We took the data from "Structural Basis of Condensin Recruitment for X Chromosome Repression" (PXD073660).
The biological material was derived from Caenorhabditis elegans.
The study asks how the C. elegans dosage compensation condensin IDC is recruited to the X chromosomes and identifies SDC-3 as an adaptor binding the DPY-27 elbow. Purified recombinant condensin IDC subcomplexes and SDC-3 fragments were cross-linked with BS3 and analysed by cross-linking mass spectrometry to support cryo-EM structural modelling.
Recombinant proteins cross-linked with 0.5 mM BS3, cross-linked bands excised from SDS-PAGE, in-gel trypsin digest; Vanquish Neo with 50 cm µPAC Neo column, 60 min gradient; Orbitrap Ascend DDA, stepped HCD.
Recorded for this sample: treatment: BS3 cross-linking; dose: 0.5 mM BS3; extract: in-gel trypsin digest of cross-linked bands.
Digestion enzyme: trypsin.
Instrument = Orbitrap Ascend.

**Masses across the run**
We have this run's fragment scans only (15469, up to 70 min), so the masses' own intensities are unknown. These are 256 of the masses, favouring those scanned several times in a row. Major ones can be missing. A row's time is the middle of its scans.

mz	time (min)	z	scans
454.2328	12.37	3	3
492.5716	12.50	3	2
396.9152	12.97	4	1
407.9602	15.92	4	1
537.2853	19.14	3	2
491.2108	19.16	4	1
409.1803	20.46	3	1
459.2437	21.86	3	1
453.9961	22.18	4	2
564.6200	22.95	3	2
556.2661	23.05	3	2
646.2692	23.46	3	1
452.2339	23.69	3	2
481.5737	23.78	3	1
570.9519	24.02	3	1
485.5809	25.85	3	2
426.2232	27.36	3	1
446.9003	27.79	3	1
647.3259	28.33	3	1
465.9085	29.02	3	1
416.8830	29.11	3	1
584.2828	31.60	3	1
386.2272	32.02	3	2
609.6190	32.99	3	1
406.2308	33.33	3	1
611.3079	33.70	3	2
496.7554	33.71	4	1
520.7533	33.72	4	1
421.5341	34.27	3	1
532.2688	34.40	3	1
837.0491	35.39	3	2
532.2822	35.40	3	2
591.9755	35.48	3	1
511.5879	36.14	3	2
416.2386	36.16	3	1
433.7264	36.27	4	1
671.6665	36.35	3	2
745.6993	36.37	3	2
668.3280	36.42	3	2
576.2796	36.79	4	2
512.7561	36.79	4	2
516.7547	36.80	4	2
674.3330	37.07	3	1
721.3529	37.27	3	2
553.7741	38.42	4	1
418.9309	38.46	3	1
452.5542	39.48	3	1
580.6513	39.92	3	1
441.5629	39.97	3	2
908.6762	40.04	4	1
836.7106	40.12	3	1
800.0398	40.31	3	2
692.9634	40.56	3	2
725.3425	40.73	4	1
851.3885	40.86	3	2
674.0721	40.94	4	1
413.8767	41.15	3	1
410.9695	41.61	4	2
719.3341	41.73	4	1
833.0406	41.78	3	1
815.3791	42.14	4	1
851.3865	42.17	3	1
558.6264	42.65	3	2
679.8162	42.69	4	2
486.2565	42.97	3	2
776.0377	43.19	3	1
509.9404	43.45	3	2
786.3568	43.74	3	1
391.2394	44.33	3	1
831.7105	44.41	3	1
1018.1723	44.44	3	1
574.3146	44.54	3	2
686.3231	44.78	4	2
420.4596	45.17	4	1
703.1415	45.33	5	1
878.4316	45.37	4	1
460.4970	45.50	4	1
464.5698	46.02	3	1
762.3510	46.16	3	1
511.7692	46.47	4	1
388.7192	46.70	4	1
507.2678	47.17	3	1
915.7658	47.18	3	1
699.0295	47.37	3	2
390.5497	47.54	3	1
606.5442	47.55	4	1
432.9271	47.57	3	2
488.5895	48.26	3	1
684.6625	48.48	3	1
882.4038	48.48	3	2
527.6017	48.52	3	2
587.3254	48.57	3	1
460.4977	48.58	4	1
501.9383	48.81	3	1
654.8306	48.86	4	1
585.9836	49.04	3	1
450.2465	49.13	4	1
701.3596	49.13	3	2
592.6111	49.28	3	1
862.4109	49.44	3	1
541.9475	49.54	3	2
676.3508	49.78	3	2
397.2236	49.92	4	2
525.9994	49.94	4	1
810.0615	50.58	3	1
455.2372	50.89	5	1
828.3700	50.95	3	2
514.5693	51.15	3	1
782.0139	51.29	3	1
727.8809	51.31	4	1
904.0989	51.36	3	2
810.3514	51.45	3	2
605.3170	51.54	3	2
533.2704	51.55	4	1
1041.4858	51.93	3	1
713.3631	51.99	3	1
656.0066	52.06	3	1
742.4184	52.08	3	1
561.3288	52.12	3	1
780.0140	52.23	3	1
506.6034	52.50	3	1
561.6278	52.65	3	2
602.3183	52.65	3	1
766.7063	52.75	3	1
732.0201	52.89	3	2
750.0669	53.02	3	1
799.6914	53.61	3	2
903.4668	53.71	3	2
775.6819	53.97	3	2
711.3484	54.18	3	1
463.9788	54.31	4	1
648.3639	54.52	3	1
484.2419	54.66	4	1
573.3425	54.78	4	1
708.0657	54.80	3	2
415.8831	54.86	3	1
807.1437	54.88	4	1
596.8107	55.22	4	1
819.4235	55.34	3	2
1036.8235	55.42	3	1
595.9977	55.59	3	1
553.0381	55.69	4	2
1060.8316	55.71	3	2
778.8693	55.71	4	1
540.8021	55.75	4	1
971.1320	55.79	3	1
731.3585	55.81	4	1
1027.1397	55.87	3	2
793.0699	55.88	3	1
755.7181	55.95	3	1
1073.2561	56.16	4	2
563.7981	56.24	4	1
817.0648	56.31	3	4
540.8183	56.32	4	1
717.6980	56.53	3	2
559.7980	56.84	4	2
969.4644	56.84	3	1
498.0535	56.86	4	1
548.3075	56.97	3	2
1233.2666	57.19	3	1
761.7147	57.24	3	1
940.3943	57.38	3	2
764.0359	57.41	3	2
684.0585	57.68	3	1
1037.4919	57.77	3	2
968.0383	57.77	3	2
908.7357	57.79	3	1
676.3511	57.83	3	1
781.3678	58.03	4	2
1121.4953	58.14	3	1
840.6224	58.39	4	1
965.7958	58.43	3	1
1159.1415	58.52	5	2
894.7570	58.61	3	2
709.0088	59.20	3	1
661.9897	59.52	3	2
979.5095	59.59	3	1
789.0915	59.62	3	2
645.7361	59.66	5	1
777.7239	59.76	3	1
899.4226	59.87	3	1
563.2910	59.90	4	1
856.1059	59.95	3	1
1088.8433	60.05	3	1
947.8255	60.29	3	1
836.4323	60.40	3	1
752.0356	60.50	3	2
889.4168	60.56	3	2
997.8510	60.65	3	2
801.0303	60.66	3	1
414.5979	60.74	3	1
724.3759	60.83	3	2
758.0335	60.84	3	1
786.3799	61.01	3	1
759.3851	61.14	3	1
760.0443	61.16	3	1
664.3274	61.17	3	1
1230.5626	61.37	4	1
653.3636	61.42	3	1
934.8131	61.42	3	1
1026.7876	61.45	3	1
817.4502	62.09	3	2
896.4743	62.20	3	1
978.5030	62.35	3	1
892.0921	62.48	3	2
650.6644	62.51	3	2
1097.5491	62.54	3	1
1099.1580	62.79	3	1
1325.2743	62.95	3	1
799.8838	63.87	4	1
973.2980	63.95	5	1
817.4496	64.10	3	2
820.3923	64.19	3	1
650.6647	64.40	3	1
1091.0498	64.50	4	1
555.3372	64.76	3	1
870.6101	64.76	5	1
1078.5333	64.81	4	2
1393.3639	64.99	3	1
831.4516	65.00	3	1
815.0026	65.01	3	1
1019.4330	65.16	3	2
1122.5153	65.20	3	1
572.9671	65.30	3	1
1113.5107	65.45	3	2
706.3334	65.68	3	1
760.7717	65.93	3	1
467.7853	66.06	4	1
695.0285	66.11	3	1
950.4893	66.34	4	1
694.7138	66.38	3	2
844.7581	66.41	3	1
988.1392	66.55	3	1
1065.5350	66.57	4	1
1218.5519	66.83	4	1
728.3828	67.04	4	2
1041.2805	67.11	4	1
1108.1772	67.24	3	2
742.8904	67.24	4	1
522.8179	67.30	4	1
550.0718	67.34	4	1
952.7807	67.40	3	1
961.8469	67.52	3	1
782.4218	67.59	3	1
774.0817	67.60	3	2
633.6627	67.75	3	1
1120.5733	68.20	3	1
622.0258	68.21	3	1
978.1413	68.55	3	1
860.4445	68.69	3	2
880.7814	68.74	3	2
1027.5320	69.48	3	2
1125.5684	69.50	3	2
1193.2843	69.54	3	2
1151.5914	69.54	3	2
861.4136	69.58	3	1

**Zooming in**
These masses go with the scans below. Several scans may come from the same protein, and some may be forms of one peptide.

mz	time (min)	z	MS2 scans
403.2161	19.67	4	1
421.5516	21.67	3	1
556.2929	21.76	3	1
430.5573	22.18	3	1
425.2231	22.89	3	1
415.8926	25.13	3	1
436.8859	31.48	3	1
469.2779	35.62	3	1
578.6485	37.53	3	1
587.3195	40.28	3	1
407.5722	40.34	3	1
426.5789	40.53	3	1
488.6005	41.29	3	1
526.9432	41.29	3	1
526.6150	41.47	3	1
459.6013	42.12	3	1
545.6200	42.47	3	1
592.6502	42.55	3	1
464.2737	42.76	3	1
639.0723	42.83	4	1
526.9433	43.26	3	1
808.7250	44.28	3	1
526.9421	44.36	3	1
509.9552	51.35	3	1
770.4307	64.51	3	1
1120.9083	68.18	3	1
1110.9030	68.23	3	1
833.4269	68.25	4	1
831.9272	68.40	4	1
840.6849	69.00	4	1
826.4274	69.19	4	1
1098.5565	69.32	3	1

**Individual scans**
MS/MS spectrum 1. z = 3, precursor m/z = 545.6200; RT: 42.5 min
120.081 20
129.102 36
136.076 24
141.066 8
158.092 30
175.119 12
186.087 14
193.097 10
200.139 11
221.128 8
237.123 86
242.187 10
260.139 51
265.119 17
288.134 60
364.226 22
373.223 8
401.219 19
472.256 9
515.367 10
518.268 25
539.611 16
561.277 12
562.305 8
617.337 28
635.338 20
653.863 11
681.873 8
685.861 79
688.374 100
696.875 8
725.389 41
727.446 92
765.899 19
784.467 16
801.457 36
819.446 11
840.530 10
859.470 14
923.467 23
Interpreted peaks: none made
First choice: not identified

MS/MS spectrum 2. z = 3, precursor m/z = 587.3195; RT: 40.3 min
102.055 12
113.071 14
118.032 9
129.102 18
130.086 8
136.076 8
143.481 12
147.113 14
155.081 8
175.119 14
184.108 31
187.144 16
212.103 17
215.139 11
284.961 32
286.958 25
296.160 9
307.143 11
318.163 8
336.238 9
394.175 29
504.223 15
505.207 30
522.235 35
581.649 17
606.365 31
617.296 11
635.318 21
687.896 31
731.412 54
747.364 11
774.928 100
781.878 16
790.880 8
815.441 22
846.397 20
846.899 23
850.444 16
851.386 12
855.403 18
Interpreted peaks:
mz,ion
175.119,y1
336.238,y5++
606.365,y10++
687.896,y11++
731.412,y12++
774.928,y13++
212.103,b2
113.071,a1
184.108,a2
581.649,parent-NH3+++
187.144,int TL-CO
215.139,int TL
136.076,Y immonium
First choice: [+26.0157]-NASSYNTLPDVKLRR, unlikely, 35%; alternatively something else, likely, 65%
From: Mitotic chromosome and X-chromosome-associated protein mix-1 (mix-1, Q09591), if the peptide is right

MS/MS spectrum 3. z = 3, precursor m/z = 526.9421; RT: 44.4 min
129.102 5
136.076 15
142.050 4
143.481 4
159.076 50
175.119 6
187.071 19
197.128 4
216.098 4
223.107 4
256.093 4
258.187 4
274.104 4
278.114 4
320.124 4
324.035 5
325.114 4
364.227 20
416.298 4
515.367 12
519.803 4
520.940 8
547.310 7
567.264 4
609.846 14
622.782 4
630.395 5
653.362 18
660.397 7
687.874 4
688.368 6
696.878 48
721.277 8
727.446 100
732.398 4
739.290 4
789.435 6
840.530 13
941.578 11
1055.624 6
Interpreted peaks:
mz,ion
175.119,y1
416.298,y3
515.367,y4
258.187,y4++
630.395,y5
727.446,y6
364.227,y6++
840.530,y7
941.578,y8
1055.624,y9
609.846,y10++
653.362,y11++
696.878,y12++
732.398,y13++
187.071,b2
274.104,b3
739.290,b7
519.803,y9-NH3++
687.874,y12-H2O++
688.368,y12-NH3++
256.093,b3-H2O
721.277,b7-H2O
159.076,a2
520.940,parent-H2O+++
216.098,int NT
278.114,int YN
136.076,Y immonium
First choice: N[+0.9840]ASSYNTLPDVKLR, confident, 99%
From: Mitotic chromosome and X-chromosome-associated protein mix-1 (mix-1, Q09591)

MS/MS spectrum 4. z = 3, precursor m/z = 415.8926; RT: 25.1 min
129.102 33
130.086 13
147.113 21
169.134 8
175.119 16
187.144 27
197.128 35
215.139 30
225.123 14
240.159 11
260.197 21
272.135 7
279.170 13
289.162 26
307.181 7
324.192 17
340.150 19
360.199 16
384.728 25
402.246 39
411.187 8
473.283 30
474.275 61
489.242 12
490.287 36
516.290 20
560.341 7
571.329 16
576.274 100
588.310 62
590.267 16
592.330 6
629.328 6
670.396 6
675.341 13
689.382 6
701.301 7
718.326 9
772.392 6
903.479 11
Interpreted peaks:
mz,ion
175.119,y1
360.199,y3
489.242,y4
576.274,y5
675.341,y6
772.392,y7
474.275,b4
571.329,b5
670.396,b6
First choice: KTMIPVSENAR, probable, 90%; alternatively KTMIPVSEANR, unlikely, 5%
These differ by one swap of neighbours.
From: Mitotic chromosome and X-chromosome-associated protein mix-1 (mix-1, Q09591)

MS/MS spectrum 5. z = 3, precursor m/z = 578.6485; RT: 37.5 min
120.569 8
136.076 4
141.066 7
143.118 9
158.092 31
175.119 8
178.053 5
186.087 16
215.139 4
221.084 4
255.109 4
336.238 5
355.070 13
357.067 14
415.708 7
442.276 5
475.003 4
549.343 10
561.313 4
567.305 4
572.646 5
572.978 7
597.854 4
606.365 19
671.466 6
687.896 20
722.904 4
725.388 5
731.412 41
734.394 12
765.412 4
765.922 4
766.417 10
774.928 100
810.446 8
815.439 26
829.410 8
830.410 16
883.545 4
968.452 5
Interpreted peaks:
mz,ion
175.119,y1
671.466,y5
336.238,y5++
883.545,y7
442.276,y7++
549.343,y9++
606.365,y10++
687.896,y11++
731.412,y12++
774.928,y13++
810.446,y14++
186.087,b2
597.854,y10-NH3++
722.904,y12-NH3++
765.922,y13-H2O++
766.417,y13-NH3++
255.109,b3-H2O
158.092,a2
572.646,parent-H2O+++
572.978,parent-NH3+++
215.139,int TL
136.076,Y immonium
First choice: NASSYNTLPDVKLRR, confident, 99%
From: Mitotic chromosome and X-chromosome-associated protein mix-1 (mix-1, Q09591)

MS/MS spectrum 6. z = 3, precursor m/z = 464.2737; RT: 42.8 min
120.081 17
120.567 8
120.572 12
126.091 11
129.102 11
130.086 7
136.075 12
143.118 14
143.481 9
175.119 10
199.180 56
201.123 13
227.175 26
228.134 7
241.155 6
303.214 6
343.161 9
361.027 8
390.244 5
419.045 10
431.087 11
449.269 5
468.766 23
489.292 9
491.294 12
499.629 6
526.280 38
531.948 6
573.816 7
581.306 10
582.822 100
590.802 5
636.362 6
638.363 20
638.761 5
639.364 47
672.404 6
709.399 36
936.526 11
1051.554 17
Interpreted peaks:
mz,ion
303.214,y2
390.244,y3
491.294,y4
638.363,y5
709.399,y6
936.526,y8
468.766,y8++
1051.554,y9
526.280,y9++
582.822,y10++
639.364,y11++
227.175,b2
129.102,y1-H2O
130.086,y1-NH3
573.816,y10-H2O++
199.180,a2
228.134,int GK[+42.0106]
343.161,int DGK[+42.0106]
120.081,F immonium
126.091,K(ac)-NH3 immonium
143.118,K(ac) immonium
First choice: ILIDGK[+42.0106]AFTSRK, probable, 85%; alternatively something else, unlikely, 15%
From: Mitotic chromosome and X-chromosome-associated protein mix-1 (mix-1, Q09591)

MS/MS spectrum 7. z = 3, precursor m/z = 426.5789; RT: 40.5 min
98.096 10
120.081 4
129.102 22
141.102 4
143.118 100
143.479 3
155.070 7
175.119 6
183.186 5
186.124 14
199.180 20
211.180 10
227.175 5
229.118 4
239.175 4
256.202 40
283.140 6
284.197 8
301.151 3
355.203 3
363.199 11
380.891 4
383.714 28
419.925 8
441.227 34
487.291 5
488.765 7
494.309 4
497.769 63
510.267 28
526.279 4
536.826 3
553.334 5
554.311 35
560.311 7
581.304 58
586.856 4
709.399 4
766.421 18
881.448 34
Interpreted peaks:
mz,ion
175.119,y1
363.199,y3
510.267,y4
581.304,y5
709.399,y6
355.203,y6++
766.421,y7
383.714,y7++
881.448,y8
441.227,y8++
497.769,y9++
554.311,y10++
284.197,b2
488.765,y9-H2O++
143.118,a1
256.202,a2
186.124,int GK
199.180,int LI-CO
227.175,int LI
229.118,int ID
301.151,int DGK
120.081,F immonium
First choice: [+57.0215]-ILIDGKAFTSR, probable, 85%; alternatively something else, unlikely, 15%
From: Mitotic chromosome and X-chromosome-associated protein mix-1 (mix-1, Q09591)

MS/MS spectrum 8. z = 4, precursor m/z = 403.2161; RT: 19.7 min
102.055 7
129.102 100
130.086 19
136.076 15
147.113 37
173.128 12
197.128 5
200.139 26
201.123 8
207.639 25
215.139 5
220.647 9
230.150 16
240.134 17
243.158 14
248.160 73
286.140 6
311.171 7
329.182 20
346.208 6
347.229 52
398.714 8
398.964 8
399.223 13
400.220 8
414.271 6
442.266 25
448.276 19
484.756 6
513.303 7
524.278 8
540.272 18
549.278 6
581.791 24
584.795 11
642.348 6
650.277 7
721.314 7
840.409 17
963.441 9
Interpreted peaks:
mz,ion
147.113,y1
248.160,y2
347.229,y3
448.276,y4
840.409,y7
484.756,y8++
549.278,y9++
584.795,y10++
200.139,b2
329.182,b3
442.266,b4
513.303,b5
642.348,b6
524.278,b9++
581.791,b10++
129.102,y1-H2O
130.086,y1-NH3
230.150,y2-H2O
540.272,y9-H2O++
311.171,b3-H2O
414.271,a4
398.714,parent-H2O++++
398.964,parent-NH3++++
173.128,int TV-CO
201.123,int TV
102.055,E immonium
136.076,Y immonium
First choice: AKEIAEKYNDTVTK, confident, 99%
From: Mitotic chromosome and X-chromosome-associated protein mix-1 (mix-1, Q09591)

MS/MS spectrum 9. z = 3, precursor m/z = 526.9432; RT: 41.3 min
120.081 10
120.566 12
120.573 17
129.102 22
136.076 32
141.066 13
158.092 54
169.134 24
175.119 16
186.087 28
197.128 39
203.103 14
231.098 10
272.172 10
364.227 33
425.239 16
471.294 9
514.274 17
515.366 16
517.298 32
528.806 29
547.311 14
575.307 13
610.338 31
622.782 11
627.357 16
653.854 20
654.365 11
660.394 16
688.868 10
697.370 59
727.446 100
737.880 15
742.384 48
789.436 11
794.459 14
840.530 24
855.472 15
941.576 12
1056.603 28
Same precursor as scan 3, but 3 min earlier. A modification may sit on another residue here, which would move the fragments between the two sites. The peaks in common include scan 3's y1, y4, y6, y6++, y7 and y8.
Interpreted peaks:
mz,ion
175.119,y1
515.366,y4
727.446,y6
364.227,y6++
840.530,y7
941.576,y8
471.294,y8++
1056.603,y9
528.806,y9++
610.338,y10++
653.854,y11++
697.370,y12++
186.087,b2
158.092,a2
425.239,int LPDV
136.076,Y immonium
First choice: NASSYN[+0.9840]TLPDVKLR, confident, 99%
From: Mitotic chromosome and X-chromosome-associated protein mix-1 (mix-1, Q09591)

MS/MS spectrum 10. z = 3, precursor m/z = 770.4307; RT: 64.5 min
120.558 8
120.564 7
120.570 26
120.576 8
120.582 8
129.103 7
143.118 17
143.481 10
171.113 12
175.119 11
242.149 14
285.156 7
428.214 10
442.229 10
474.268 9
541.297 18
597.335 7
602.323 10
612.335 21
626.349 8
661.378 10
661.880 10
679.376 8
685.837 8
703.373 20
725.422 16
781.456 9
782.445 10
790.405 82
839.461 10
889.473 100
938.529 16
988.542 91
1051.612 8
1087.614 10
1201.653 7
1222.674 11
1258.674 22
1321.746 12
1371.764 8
Interpreted peaks:
mz,ion
175.119,y1
474.268,y4
602.323,y5
703.373,y6
790.405,y7
889.473,y8
988.542,y9
1087.614,y10
1201.653,y11
1258.674,y12
1371.764,y13
171.113,b2
242.149,b3
428.214,b5
541.297,b6
612.335,b7
725.422,b8
782.445,b9
839.461,b10
938.529,b11
1051.612,b12
1222.674,b14
1321.746,b15
143.118,a2
285.156,int LGN
First choice: AVAADIALGGVLGNVVVSTQDIAR, confident, 99%
From: Mitotic chromosome and X-chromosome-associated protein mix-1 (mix-1, Q09591)

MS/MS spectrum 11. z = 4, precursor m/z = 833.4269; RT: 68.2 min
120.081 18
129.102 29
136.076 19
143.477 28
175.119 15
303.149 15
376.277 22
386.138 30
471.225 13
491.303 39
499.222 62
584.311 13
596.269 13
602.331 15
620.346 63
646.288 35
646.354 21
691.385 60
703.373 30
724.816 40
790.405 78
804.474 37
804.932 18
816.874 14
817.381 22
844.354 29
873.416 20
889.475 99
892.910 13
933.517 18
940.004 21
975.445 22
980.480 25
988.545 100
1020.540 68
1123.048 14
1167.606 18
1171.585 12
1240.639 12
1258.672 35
Interpreted peaks:
mz,ion
175.119,y1
602.331,y5
703.373,y6
790.405,y7
889.475,y8
988.545,y9
1258.672,y12
817.381,b15++
980.480,b19++
584.311,y5-H2O
120.081,F immonium
First choice: M[+15.9949]K[+27.9949]PGC[+57.0215]EQFAVAADIALGGVLGNVVVSTQDIAR, unlikely, 20%; alternatively [+27.9949]-M[+15.9949]KPGC[+57.0215]EQFAVAADIALGGVLGNVVVSTQDIAR, unlikely, 10%; alternatively something else, likely, 70%
Positional isomers that this scan does not fully resolve.
From: Mitotic chromosome and X-chromosome-associated protein mix-1 (mix-1, Q09591), if the peptide is right

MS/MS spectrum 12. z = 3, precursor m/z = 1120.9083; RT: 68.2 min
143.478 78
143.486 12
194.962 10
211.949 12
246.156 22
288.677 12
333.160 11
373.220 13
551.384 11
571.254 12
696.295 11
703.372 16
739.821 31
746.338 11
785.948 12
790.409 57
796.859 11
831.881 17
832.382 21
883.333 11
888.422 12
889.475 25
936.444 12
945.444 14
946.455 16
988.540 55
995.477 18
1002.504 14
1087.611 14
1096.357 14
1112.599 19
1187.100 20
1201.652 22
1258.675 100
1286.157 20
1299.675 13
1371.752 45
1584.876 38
Interpreted peaks:
mz,ion
246.156,y2
703.372,y6
790.409,y7
889.475,y8
988.540,y9
1087.611,y10
1201.652,y11
1258.675,y12
1371.752,y13
1584.876,y16
796.859,b14++
832.382,b15++
995.477,b19++
1187.100,b23++
1286.157,b25++
First choice: M[+15.9949]K[+58.0055]PGC[+57.0215]EQFAVAADIALGGVLGNVVVSTQDIAR, unlikely, 30%; alternatively something else, likely, 70%
From: Mitotic chromosome and X-chromosome-associated protein mix-1 (mix-1, Q09591), if the peptide is right

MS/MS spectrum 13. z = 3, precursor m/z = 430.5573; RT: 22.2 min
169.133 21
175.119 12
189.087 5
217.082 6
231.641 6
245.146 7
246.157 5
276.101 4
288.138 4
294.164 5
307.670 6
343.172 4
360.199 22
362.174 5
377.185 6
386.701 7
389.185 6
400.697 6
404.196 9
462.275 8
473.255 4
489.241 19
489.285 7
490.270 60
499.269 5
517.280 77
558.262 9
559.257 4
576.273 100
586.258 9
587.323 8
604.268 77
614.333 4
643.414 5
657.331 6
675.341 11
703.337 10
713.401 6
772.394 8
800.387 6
Relative to scan 4, the neutral mass is about 43.99 Da heavier. The peaks in common include that scan's y1, y3 and y4.
Interpreted peaks:
mz,ion
175.119,y1
246.157,y2
360.199,y3
489.241,y4
604.268,y5
703.337,y6
800.387,y7
400.697,y7++
377.185,b3
490.270,b4
587.323,b5
294.164,b5++
343.172,y3-NH3
586.258,y5-H2O
462.275,a4
362.174,int TM[+15.9949]I
First choice: KTM[+15.9949]IPVS[+27.9949]ENAR, probable, 85%; alternatively something else, unlikely, 15%
From: Mitotic chromosome and X-chromosome-associated protein mix-1 (mix-1, Q09591)

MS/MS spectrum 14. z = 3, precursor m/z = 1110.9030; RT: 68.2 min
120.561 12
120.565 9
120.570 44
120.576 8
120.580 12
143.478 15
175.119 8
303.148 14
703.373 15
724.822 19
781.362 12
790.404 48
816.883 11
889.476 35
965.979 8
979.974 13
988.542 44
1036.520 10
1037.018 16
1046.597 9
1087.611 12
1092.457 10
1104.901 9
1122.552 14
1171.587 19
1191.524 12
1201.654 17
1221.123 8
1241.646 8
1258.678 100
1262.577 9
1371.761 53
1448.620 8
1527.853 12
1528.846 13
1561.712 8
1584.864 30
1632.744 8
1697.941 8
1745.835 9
Interpreted peaks:
mz,ion
175.119,y1
703.373,y6
790.404,y7
889.476,y8
988.542,y9
1087.611,y10
1201.654,y11
1258.678,y12
1371.761,y13
1527.853,y15
1584.864,y16
1697.941,y17
1037.018,b20++
1122.552,b22++
1241.646,y12-NH3
1104.901,parent-H2O+++
1528.846,y15 M+1
First choice: M[+15.9949]K[+27.9949]PGC[+57.0215]EQFAVAADIALGGVLGNVVVSTQDIAR, unlikely, 35%; alternatively something else, likely, 65%
From: Mitotic chromosome and X-chromosome-associated protein mix-1 (mix-1, Q09591), if the peptide is right

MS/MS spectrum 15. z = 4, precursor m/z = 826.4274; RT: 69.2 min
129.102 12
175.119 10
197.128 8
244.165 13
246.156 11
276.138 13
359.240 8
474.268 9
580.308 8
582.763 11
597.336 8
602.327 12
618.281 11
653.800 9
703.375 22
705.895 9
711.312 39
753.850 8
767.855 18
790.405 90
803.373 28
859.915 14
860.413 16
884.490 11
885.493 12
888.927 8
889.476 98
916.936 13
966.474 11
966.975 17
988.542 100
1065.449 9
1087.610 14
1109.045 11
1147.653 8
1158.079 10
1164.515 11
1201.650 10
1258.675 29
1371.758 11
Against scan 10, this peptide measures about 993.41 Da heavier. Recurring here: scan 10's y6, y7, y8, y9, y10, y11, y12 and y13. Moved by the same mass: scan 10's b2 to 1164.515 (b10 here).
Interpreted peaks:
mz,ion
175.119,y1
246.156,y2
359.240,y3
474.268,y4
602.327,y5
703.375,y6
790.405,y7
889.476,y8
988.542,y9
1087.610,y10
1201.650,y11
1258.675,y12
1371.758,y13
276.138,b2
1065.449,b9
1164.515,b10
582.763,b10++
618.281,b11++
653.800,b12++
711.312,b13++
767.855,b14++
803.373,b15++
859.915,b16++
916.936,b18++
966.474,b19++
1158.079,b23++
860.413,b16++ M+1
966.975,b19++ M+1
First choice: M[+15.9949]KPGC[+57.0215]EQFAVAADIALGGVLGNVVVSTQDIAR, confident, 99%
From: Mitotic chromosome and X-chromosome-associated protein mix-1 (mix-1, Q09591)

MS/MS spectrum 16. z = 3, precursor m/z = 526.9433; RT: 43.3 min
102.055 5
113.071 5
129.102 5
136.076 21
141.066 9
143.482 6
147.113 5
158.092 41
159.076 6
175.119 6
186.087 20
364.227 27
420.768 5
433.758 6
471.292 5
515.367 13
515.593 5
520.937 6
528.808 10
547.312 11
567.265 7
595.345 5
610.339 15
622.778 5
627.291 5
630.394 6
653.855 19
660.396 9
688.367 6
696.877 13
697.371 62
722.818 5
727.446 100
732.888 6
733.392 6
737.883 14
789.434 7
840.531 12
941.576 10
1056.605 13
The same precursor as scan 9, but 2 min later. The peaks in common include that scan's y7, y8, y8++, y9, y9++, y10++, y11++ and y12++.
Interpreted peaks:
mz,ion
175.119,y1
515.367,y4
630.394,y5
727.446,y6
364.227,y6++
840.531,y7
420.768,y7++
941.576,y8
471.292,y8++
1056.605,y9
528.808,y9++
610.339,y10++
653.855,y11++
697.371,y12++
732.888,y13++
186.087,b2
688.367,y12-H2O++
158.092,a2
520.937,parent-H2O+++
141.066,int AS-H2O
159.076,int AS
136.076,Y immonium
733.392,y13++ M+1
First choice: NASSYN[+0.9840]TLPDVKLR, confident, 99%
From: Mitotic chromosome and X-chromosome-associated protein mix-1 (mix-1, Q09591)

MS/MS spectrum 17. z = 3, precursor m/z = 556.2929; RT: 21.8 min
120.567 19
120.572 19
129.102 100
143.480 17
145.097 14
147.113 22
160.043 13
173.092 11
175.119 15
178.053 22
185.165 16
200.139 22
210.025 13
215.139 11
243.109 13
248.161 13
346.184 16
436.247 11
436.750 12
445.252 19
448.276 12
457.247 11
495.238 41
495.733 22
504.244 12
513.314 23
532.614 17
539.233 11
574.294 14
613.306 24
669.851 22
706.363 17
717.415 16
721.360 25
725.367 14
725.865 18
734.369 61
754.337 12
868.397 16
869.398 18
Interpreted peaks:
mz,ion
147.113,y1
248.161,y2
448.276,y4
613.306,y10++
669.851,y11++
734.369,y12++
532.614,y13+++
200.139,b2
129.102,y1-H2O
725.367,y12-H2O++
725.865,y12-H2O++ M+1
First choice: AKEIAEK[+57.0215]YNDTVTK, unlikely, 25%; alternatively AKEIAEKYND[+57.0215]TVTK, unlikely, 10%; alternatively AKEIAE[+57.0215]KYNDTVTK, unlikely, 5%; alternatively something else, possible, 60%
Positional isomers that this scan does not fully resolve.
From: Mitotic chromosome and X-chromosome-associated protein mix-1 (mix-1, Q09591), if the peptide is right

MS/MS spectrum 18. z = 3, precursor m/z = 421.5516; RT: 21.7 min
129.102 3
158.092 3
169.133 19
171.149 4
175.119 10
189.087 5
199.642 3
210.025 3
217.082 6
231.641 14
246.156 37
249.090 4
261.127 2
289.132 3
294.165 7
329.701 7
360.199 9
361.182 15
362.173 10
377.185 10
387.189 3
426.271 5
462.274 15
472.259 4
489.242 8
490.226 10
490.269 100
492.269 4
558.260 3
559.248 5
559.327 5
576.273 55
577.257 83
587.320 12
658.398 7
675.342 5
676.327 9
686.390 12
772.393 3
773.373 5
Relative to scan 13, the neutral mass is about 27.02 Da lighter. Recurring here: scan 13's b3, b4, b5, b5++, y1 and y2. Moved by the same mass, divided by the ion's charge: that scan's y5 to 577.257, y6 to 676.327, y7 to 773.373, y7++ to 387.189.
Interpreted peaks:
mz,ion
175.119,y1
246.156,y2
361.182,y3
490.226,y4
577.257,y5
289.132,y5++
676.327,y6
773.373,y7
387.189,y7++
377.185,b3
490.269,b4
587.320,b5
294.165,b5++
686.390,b6
158.092,y1-NH3
559.248,y5-H2O
426.271,b4-CH4SO
472.259,b4-H2O
462.274,a4
559.327,a5
658.398,a6
189.087,int SE-CO
217.082,int SE
249.090,int TM[+15.9949]
261.127,int M[+15.9949]I
362.173,int TM[+15.9949]I
First choice: KTM[+15.9949]IPVSEN[+0.9840]AR, confident, 99%
From: Mitotic chromosome and X-chromosome-associated protein mix-1 (mix-1, Q09591)

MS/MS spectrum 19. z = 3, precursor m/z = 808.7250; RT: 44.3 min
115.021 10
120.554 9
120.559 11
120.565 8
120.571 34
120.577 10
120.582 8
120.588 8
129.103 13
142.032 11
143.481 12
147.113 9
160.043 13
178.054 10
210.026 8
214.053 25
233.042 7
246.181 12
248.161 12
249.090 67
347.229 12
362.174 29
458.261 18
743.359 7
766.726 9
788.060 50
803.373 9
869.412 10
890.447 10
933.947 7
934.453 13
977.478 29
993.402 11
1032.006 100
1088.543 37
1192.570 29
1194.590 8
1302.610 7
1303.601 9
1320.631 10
Interpreted peaks:
mz,ion
147.113,y1
246.181,y2
458.261,y4
1194.590,y11
933.947,y17++
1032.006,y19++
1088.543,y20++
249.090,b2
362.174,b3
129.103,y1-H2O
934.453,y17++ M+1
First choice: TM[+15.9949]IPVSENARN[+0.9840]ASSYNTLPDVK, possible, 50%; alternatively TM[+15.9949]IPVSEN[+0.9840]ARNASSYNTLPDVK, unlikely, 20%; alternatively TM[+15.9949]IPVSENARNASSYN[+0.9840]TLPDVK, unlikely, 15%; alternatively something else, unlikely, 15%
Positional isomers that this scan does not fully resolve.
From: Mitotic chromosome and X-chromosome-associated protein mix-1 (mix-1, Q09591)

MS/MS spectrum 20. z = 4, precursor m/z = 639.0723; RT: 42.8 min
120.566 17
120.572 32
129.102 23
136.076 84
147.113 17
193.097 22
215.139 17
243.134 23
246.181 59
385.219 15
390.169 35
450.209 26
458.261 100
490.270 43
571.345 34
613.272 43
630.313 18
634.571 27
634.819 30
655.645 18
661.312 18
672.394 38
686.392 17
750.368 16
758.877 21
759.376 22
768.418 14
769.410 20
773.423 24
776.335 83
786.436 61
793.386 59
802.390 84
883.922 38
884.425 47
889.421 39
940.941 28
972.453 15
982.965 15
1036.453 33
Interpreted peaks:
mz,ion
147.113,y1
246.181,y2
458.261,y4
571.345,y5
672.394,y6
786.436,y7
490.270,b4
686.392,b6
773.423,b7
758.877,b14++
802.390,b15++
883.922,b16++
940.941,b17++
661.312,b18+++
129.102,y1-H2O
768.418,y7-H2O
769.410,y7-NH3
750.368,b14-NH3++
793.386,b15-H2O++
634.571,parent-NH3++++
215.139,int TL
136.076,Y immonium
634.819,parent-NH3++++ M+1
759.376,b14++ M+1
884.425,b16++ M+1
First choice: KTM[+15.9949]IPVSENARN[+0.9840]ASSYNTLPDVK via the M+1 peak, likely, 65%; alternatively KTM[+15.9949]IPVSEN[+0.9840]ARNASSYNTLPDVK via the M+1 peak, unlikely, 25%
From: Mitotic chromosome and X-chromosome-associated protein mix-1 (mix-1, Q09591)

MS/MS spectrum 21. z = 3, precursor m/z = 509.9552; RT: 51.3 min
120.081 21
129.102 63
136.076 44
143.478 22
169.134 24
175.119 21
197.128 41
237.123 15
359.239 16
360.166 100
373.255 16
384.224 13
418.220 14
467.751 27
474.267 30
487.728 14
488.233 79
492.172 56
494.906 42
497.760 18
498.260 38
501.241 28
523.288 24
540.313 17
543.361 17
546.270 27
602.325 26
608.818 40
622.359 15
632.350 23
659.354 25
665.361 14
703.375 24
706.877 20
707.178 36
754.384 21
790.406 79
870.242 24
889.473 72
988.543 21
Against scan 10, this peptide measures about 781.43 Da lighter. Recurring here: scan 10's y1, y4, y5, y6, y7, y8 and y9. Shifted by that mass: that scan's b15 to 540.313 (b6 here).
Interpreted peaks:
mz,ion
175.119,y1
359.239,y3
474.267,y4
602.325,y5
703.375,y6
790.406,y7
889.473,y8
988.543,y9
540.313,b6
523.288,b6-NH3
622.359,b7-NH3
129.102,a2
384.224,int VLGN
First choice: GVLGNVVVSTQDIAR, confident, 99%
From: Mitotic chromosome and X-chromosome-associated protein mix-1 (mix-1, Q09591)

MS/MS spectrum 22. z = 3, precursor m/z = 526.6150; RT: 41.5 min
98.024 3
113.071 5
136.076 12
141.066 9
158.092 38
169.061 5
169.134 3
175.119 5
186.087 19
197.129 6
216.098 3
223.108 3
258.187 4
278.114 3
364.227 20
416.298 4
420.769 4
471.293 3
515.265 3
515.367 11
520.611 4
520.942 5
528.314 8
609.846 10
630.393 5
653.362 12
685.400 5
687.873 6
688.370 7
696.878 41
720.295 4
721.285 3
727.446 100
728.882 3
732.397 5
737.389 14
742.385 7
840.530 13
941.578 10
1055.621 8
Compared with scan 3, this peptide measures about 0.98 Da lighter. The peaks in common include scan 3's y6++, y7, y8, y9, y10++, y11++, y12++ and y13++. Shifted by that mass: that scan's b2 to 186.087.
Interpreted peaks:
mz,ion
175.119,y1
416.298,y3
515.367,y4
258.187,y4++
630.393,y5
727.446,y6
364.227,y6++
840.530,y7
420.769,y7++
941.578,y8
471.293,y8++
1055.621,y9
528.314,y9++
609.846,y10++
653.362,y11++
696.878,y12++
732.397,y13++
186.087,b2
687.873,y12-H2O++
688.370,y12-NH3++
169.061,b2-NH3
720.295,b7-H2O
721.285,b7-NH3
158.092,a2
520.611,parent-H2O+++
520.942,parent-NH3+++
216.098,int NT
278.114,int YN
136.076,Y immonium
First choice: NASSYNTLPDVKLR, confident, 99%
From: Mitotic chromosome and X-chromosome-associated protein mix-1 (mix-1, Q09591)

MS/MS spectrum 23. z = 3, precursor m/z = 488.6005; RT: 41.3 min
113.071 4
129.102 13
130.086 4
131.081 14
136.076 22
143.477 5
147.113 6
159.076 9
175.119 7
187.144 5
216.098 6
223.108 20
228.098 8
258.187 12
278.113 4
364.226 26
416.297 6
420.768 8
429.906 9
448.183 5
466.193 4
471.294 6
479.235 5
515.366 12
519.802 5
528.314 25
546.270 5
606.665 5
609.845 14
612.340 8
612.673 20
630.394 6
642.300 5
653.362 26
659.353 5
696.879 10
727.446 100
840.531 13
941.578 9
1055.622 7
Against scan 22, this peptide measures about 114.04 Da lighter. The peaks in common include scan 22's y7++, y8, y8++, y9, y9++, y10++, y11++ and y12++.
Interpreted peaks:
mz,ion
175.119,y1
416.297,y3
515.366,y4
258.187,y4++
630.394,y5
727.446,y6
364.226,y6++
840.531,y7
420.768,y7++
941.578,y8
471.294,y8++
1055.622,y9
528.314,y9++
609.845,y10++
653.362,y11++
696.879,y12++
159.076,b2
519.802,y9-NH3++
228.098,b3-H2O
131.081,a2
216.098,int NT
278.113,int YN
466.193,int SYNT
136.076,Y immonium
First choice: ASSYNTLPDVKLR, confident, 99%
From: Mitotic chromosome and X-chromosome-associated protein mix-1 (mix-1, Q09591)

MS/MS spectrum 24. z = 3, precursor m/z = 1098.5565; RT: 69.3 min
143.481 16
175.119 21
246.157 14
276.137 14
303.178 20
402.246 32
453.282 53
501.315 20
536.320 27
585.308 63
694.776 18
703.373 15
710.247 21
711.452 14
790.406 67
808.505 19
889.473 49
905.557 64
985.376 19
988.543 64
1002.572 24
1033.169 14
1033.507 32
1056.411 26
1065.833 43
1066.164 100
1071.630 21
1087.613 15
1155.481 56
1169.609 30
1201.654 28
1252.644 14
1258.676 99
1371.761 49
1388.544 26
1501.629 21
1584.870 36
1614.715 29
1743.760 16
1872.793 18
Against scan 15, this peptide measures about 9.03 Da lighter. The peaks in common include scan 15's y6, y7, y8, y9, y10, y11, y12 and y13. Shifted by that mass: scan 15's b9 to 1056.411, b10 to 1155.481.
Interpreted peaks:
mz,ion
175.119,y1
246.157,y2
703.373,y6
790.406,y7
889.473,y8
988.543,y9
1087.613,y10
1201.654,y11
1258.676,y12
1371.761,y13
1584.870,y16
276.137,b2
710.247,b6
985.376,b8
1056.411,b9
1155.481,b10
First choice: M[+15.9949]KPGC[+47.9847]EQFAVAADIALGGVLGNVVVSTQDIAR, probable, 85%; alternatively something else, unlikely, 15%
From: Mitotic chromosome and X-chromosome-associated protein mix-1 (mix-1, Q09591)

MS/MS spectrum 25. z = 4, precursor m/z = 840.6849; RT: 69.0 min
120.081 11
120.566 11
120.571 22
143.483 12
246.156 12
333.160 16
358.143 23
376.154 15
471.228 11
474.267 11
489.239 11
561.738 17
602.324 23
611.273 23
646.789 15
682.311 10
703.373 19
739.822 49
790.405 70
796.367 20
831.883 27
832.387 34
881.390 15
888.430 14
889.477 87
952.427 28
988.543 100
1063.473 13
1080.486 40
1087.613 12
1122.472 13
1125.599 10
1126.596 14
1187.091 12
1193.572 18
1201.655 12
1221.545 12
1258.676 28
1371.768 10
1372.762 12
Compared with scan 15, the neutral mass is about 57.03 Da heavier. The peaks in common include that scan's y6, y7, y8, y9, y10, y11, y12 and y13. Shifted by that mass, divided by the ion's charge: that scan's b2 to 333.160, b9 to 1122.472, b10 to 1221.545, b10++ to 611.273, b11++ to 646.789.
Interpreted peaks:
mz,ion
246.156,y2
474.267,y4
602.324,y5
703.373,y6
790.405,y7
889.477,y8
988.543,y9
1087.613,y10
1201.655,y11
1258.676,y12
1371.768,y13
333.160,b2
1122.472,b9
561.738,b9++
1221.545,b10
611.273,b10++
646.789,b11++
682.311,b12++
739.822,b13++
796.367,b14++
831.883,b15++
888.430,b16++
120.081,F immonium
832.387,b15++ M+1
1372.762,y13 M+1
First choice: M[+15.9949]K[+57.0215]PGC[+57.0215]EQFAVAADIALGGVLGNVVVSTQDIAR, likely, 65%; alternatively [+57.0215]-M[+15.9949]KPGC[+57.0215]EQFAVAADIALGGVLGNVVVSTQDIAR, unlikely, 5%; alternatively something else, unlikely, 30%
Positional isomers that this scan does not fully resolve.
From: Mitotic chromosome and X-chromosome-associated protein mix-1 (mix-1, Q09591), if the peptide is right

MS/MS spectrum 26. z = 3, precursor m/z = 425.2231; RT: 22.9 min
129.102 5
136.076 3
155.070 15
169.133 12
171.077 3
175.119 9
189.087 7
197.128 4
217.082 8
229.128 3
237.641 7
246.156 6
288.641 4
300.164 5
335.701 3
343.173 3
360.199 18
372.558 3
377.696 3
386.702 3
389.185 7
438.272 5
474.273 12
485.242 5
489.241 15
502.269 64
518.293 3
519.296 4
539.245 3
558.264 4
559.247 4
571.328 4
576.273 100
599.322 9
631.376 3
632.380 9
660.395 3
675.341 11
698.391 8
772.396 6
Compared with scan 13, the neutral mass is about 16.00 Da lighter. The peaks in common include scan 13's y1, y2, y3 and y4.
Interpreted peaks:
mz,ion
175.119,y1
246.156,y2
360.199,y3
489.241,y4
576.273,y5
288.641,y5++
675.341,y6
772.396,y7
386.702,y7++
389.185,b3
502.269,b4
599.322,b5
300.164,b5++
698.391,b6
229.128,y2-NH3
343.173,y3-NH3
558.264,y5-H2O
559.247,y5-NH3
377.696,y7-H2O++
485.242,b4-NH3
474.273,a4
571.328,a5
169.133,int PV-CO
189.087,int SE-CO
197.128,int PV
217.082,int SE
First choice: KT[+27.9949]MIPVSENAR, likely, 80%; alternatively [+27.9949]-KTMIPVSENAR, unlikely, 5%; alternatively something else, unlikely, 15%
Positional isomers that this scan does not fully resolve.
From: Mitotic chromosome and X-chromosome-associated protein mix-1 (mix-1, Q09591)

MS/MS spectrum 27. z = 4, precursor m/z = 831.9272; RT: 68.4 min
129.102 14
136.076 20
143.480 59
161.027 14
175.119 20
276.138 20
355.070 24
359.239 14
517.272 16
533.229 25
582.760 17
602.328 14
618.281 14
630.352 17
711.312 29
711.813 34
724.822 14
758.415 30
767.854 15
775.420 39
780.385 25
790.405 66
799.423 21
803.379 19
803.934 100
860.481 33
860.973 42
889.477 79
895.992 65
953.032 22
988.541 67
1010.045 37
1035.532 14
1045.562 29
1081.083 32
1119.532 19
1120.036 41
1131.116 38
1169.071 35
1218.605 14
Interpreted peaks: none made
First choice: no confident match

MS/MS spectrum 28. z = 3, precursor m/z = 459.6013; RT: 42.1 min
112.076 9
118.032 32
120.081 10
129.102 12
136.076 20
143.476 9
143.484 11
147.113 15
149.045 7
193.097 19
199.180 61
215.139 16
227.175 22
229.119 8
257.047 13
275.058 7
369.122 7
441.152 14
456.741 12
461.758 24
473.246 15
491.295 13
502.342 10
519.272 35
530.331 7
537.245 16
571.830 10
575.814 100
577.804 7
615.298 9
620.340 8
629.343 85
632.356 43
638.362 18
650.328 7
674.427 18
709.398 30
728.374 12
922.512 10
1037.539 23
Relative to scan 6, the neutral mass is about 14.02 Da lighter. Shared peaks include scan 6's b2, y4, y5 and y6. Shifted by that mass, divided by the ion's charge: that scan's y8 to 922.512, y8++ to 461.758, y9 to 1037.539, y9++ to 519.272, y10++ to 575.814.
Interpreted peaks:
mz,ion
147.113,y1
491.295,y4
638.362,y5
709.398,y6
922.512,y8
461.758,y8++
1037.539,y9
519.272,y9++
575.814,y10++
632.356,y11++
227.175,b2
129.102,y1-H2O
199.180,a2
229.119,int ID
120.081,F immonium
First choice: ILIDGK[+27.9949]AFTSRK, probable, 85%; alternatively something else, unlikely, 15%
From: Mitotic chromosome and X-chromosome-associated protein mix-1 (mix-1, Q09591)

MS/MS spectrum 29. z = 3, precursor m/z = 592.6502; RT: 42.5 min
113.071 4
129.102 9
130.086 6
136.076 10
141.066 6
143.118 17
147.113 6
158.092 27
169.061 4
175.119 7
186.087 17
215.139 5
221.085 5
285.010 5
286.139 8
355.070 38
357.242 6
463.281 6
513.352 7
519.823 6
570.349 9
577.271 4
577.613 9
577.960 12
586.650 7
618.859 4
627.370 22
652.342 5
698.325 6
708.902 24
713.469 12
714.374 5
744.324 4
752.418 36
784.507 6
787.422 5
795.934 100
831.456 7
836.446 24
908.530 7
Against scan 5, the neutral mass is about 42.01 Da heavier. The peaks in common include scan 5's b2 and y1. Moved by the same mass, divided by the ion's charge: that scan's y5++ to 357.242, y7++ to 463.281, y9++ to 570.349, y10++ to 627.370, y11++ to 708.902.
Interpreted peaks:
mz,ion
175.119,y1
357.242,y5++
463.281,y7++
519.823,y8++
570.349,y9++
627.370,y10++
708.902,y11++
752.418,y12++
795.934,y13++
831.456,y14++
186.087,b2
908.530,y7-NH3
618.859,y10-NH3++
787.422,y13-NH3++
169.061,b2-NH3
158.092,a2
586.650,parent-H2O+++
215.139,int TL
136.076,Y immonium
143.118,K(ac) immonium
First choice: NASSYNTLPDVK[+42.0106]LRR, probable, 85%; alternatively something else, unlikely, 15%
From: Mitotic chromosome and X-chromosome-associated protein mix-1 (mix-1, Q09591)

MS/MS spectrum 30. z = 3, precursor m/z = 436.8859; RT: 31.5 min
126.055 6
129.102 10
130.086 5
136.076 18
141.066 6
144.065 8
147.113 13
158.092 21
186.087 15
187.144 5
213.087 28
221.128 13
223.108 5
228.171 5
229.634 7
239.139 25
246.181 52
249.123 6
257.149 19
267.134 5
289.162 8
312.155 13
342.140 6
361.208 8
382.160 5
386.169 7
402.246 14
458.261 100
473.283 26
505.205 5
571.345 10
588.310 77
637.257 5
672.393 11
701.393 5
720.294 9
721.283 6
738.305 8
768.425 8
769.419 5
Against scan 22, this peptide measures about 269.19 Da lighter. Shared peaks include that scan's b2. Moved by the same mass, divided by the ion's charge: scan 22's y3 to 147.113 (y1 here), y4 to 246.181 (y2 here), y5 to 361.208 (y3 here), y6 to 458.261 (y4 here), y6++ to 229.634 (y4++ here).
Interpreted peaks:
mz,ion
147.113,y1
246.181,y2
361.208,y3
458.261,y4
229.634,y4++
571.345,y5
672.393,y6
186.087,b2
637.257,b6
738.305,b7
129.102,y1-H2O
130.086,y1-NH3
228.171,y2-H2O
768.425,y7-H2O
342.140,b4-H2O
505.205,b5-H2O
720.294,b7-H2O
721.283,b7-NH3
158.092,a2
213.087,int PD
312.155,int PDV
136.076,Y immonium
First choice: NASSYNTLPDVK, confident, 99%
From: Mitotic chromosome and X-chromosome-associated protein mix-1 (mix-1, Q09591)

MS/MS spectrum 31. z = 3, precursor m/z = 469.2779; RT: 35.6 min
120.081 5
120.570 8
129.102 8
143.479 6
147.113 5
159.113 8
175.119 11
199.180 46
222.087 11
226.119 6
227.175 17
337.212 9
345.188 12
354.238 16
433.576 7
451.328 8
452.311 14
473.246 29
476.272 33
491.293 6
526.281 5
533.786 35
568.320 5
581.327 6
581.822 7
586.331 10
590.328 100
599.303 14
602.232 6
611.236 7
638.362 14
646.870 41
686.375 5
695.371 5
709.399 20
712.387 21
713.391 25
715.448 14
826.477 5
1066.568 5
Compared with scan 6, this peptide measures about 15.01 Da heavier. The peaks in common include scan 6's b2, y4, y5 and y6. Shifted by that mass, divided by the ion's charge: scan 6's y8++ to 476.272, y9 to 1066.568, y9++ to 533.786, y10++ to 590.328, y11++ to 646.870.
Interpreted peaks:
mz,ion
147.113,y1
491.293,y4
638.362,y5
709.399,y6
476.272,y8++
1066.568,y9
533.786,y9++
590.328,y10++
646.870,y11++
227.175,b2
129.102,y1-H2O
581.327,y10-H2O++
199.180,a2
345.188,int TSR
120.081,F immonium
First choice: ILIDGK[+57.0215]AFTSRK, likely, 70%; alternatively something else, unlikely, 30%
From: Mitotic chromosome and X-chromosome-associated protein mix-1 (mix-1, Q09591), if the peptide is right

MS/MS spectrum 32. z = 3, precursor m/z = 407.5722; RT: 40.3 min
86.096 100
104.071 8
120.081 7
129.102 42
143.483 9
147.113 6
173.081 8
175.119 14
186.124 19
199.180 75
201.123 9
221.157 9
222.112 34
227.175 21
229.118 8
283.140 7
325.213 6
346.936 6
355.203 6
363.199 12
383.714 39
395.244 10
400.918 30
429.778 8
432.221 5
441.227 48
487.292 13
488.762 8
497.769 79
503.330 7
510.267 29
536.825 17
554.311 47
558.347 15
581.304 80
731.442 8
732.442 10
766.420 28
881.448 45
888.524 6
Compared with scan 7, the neutral mass is about 57.02 Da lighter. Shared peaks include scan 7's y5, y6++, y7, y7++, y8, y8++, y9++ and y10++. Moved by the same mass: scan 7's b2 to 227.175.
Interpreted peaks:
mz,ion
175.119,y1
363.199,y3
510.267,y4
581.304,y5
355.203,y6++
766.420,y7
383.714,y7++
881.448,y8
441.227,y8++
497.769,y9++
554.311,y10++
227.175,b2
432.221,y8-H2O++
488.762,y9-H2O++
199.180,a2
186.124,int GK
201.123,int ID-CO
229.118,int ID
86.096,L/I immonium
120.081,F immonium
First choice: ILIDGKAFTSR, confident, 99%
From: Mitotic chromosome and X-chromosome-associated protein mix-1 (mix-1, Q09591)

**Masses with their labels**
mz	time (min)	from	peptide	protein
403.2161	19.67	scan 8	AKEIAEKYNDTVTK	mix-1
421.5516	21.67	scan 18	KTM[+15.9949]IPVSEN[+0.9840]AR	mix-1
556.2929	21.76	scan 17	AKEIAEK[+57.0215]YNDTVTK (only a guess)	mix-1, if the peptide is right
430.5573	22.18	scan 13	KTM[+15.9949]IPVS[+27.9949]ENAR	mix-1
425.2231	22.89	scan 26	KT[+27.9949]MIPVSENAR (site uncertain)	mix-1
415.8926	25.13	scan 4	KTMIPVSENAR	mix-1
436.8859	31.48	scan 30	NASSYNTLPDVK	mix-1
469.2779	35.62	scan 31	ILIDGK[+57.0215]AFTSRK (uncertain)	mix-1, if the peptide is right
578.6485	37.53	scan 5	NASSYNTLPDVKLRR	mix-1
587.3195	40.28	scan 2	[+26.0157]-NASSYNTLPDVKLRR (only a guess)	mix-1, if the peptide is right
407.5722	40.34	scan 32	ILIDGKAFTSR	mix-1
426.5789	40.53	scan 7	[+57.0215]-ILIDGKAFTSR	mix-1
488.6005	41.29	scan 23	ASSYNTLPDVKLR	mix-1
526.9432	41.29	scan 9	NASSYN[+0.9840]TLPDVKLR	mix-1
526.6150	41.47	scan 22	NASSYNTLPDVKLR	mix-1
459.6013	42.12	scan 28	ILIDGK[+27.9949]AFTSRK	mix-1
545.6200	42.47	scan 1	unknown	-
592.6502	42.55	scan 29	NASSYNTLPDVK[+42.0106]LRR	mix-1
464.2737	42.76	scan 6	ILIDGK[+42.0106]AFTSRK	mix-1
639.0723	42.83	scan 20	KTM[+15.9949]IPVSENARN[+0.9840]ASSYNTLPDVK via the M+1 peak (uncertain)	mix-1
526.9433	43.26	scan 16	NASSYN[+0.9840]TLPDVKLR	mix-1
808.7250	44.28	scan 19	TM[+15.9949]IPVSENARN[+0.9840]ASSYNTLPDVK (site uncertain)	mix-1
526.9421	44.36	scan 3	N[+0.9840]ASSYNTLPDVKLR	mix-1
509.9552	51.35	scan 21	GVLGNVVVSTQDIAR	mix-1
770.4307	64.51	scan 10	AVAADIALGGVLGNVVVSTQDIAR	mix-1
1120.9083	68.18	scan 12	M[+15.9949]K[+58.0055]PGC[+57.0215]EQFAVAADIALGGVLGNVVVSTQDIAR (only a guess)	mix-1, if the peptide is right
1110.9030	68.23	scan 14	M[+15.9949]K[+27.9949]PGC[+57.0215]EQFAVAADIALGGVLGNVVVSTQDIAR (only a guess)	mix-1, if the peptide is right
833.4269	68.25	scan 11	M[+15.9949]K[+27.9949]PGC[+57.0215]EQFAVAADIALGGVLGNVVVSTQDIAR (only a guess)	mix-1, if the peptide is right
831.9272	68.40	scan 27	unknown	-
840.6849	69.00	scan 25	M[+15.9949]K[+57.0215]PGC[+57.0215]EQFAVAADIALGGVLGNVVVSTQDIAR (uncertain)	mix-1, if the peptide is right
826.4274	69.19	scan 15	M[+15.9949]KPGC[+57.0215]EQFAVAADIALGGVLGNVVVSTQDIAR	mix-1
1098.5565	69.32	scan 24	M[+15.9949]KPGC[+47.9847]EQFAVAADIALGGVLGNVVVSTQDIAR	mix-1

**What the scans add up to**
- Scans 3, 4, 5, 6, 7, 8, 9, 10, 13, 15, 16, 18, 19, 20, 21, 22, 23, 24, 26, 28, 29, 30 and 32: 13 peptides of Mitotic chromosome and X-chromosome-associated protein mix-1 (mix-1, Q09591). These scans cover residues 537-619 of its 1244 residues. Scans 2, 11, 12, 14, 17, 25 and 31 may belong here too.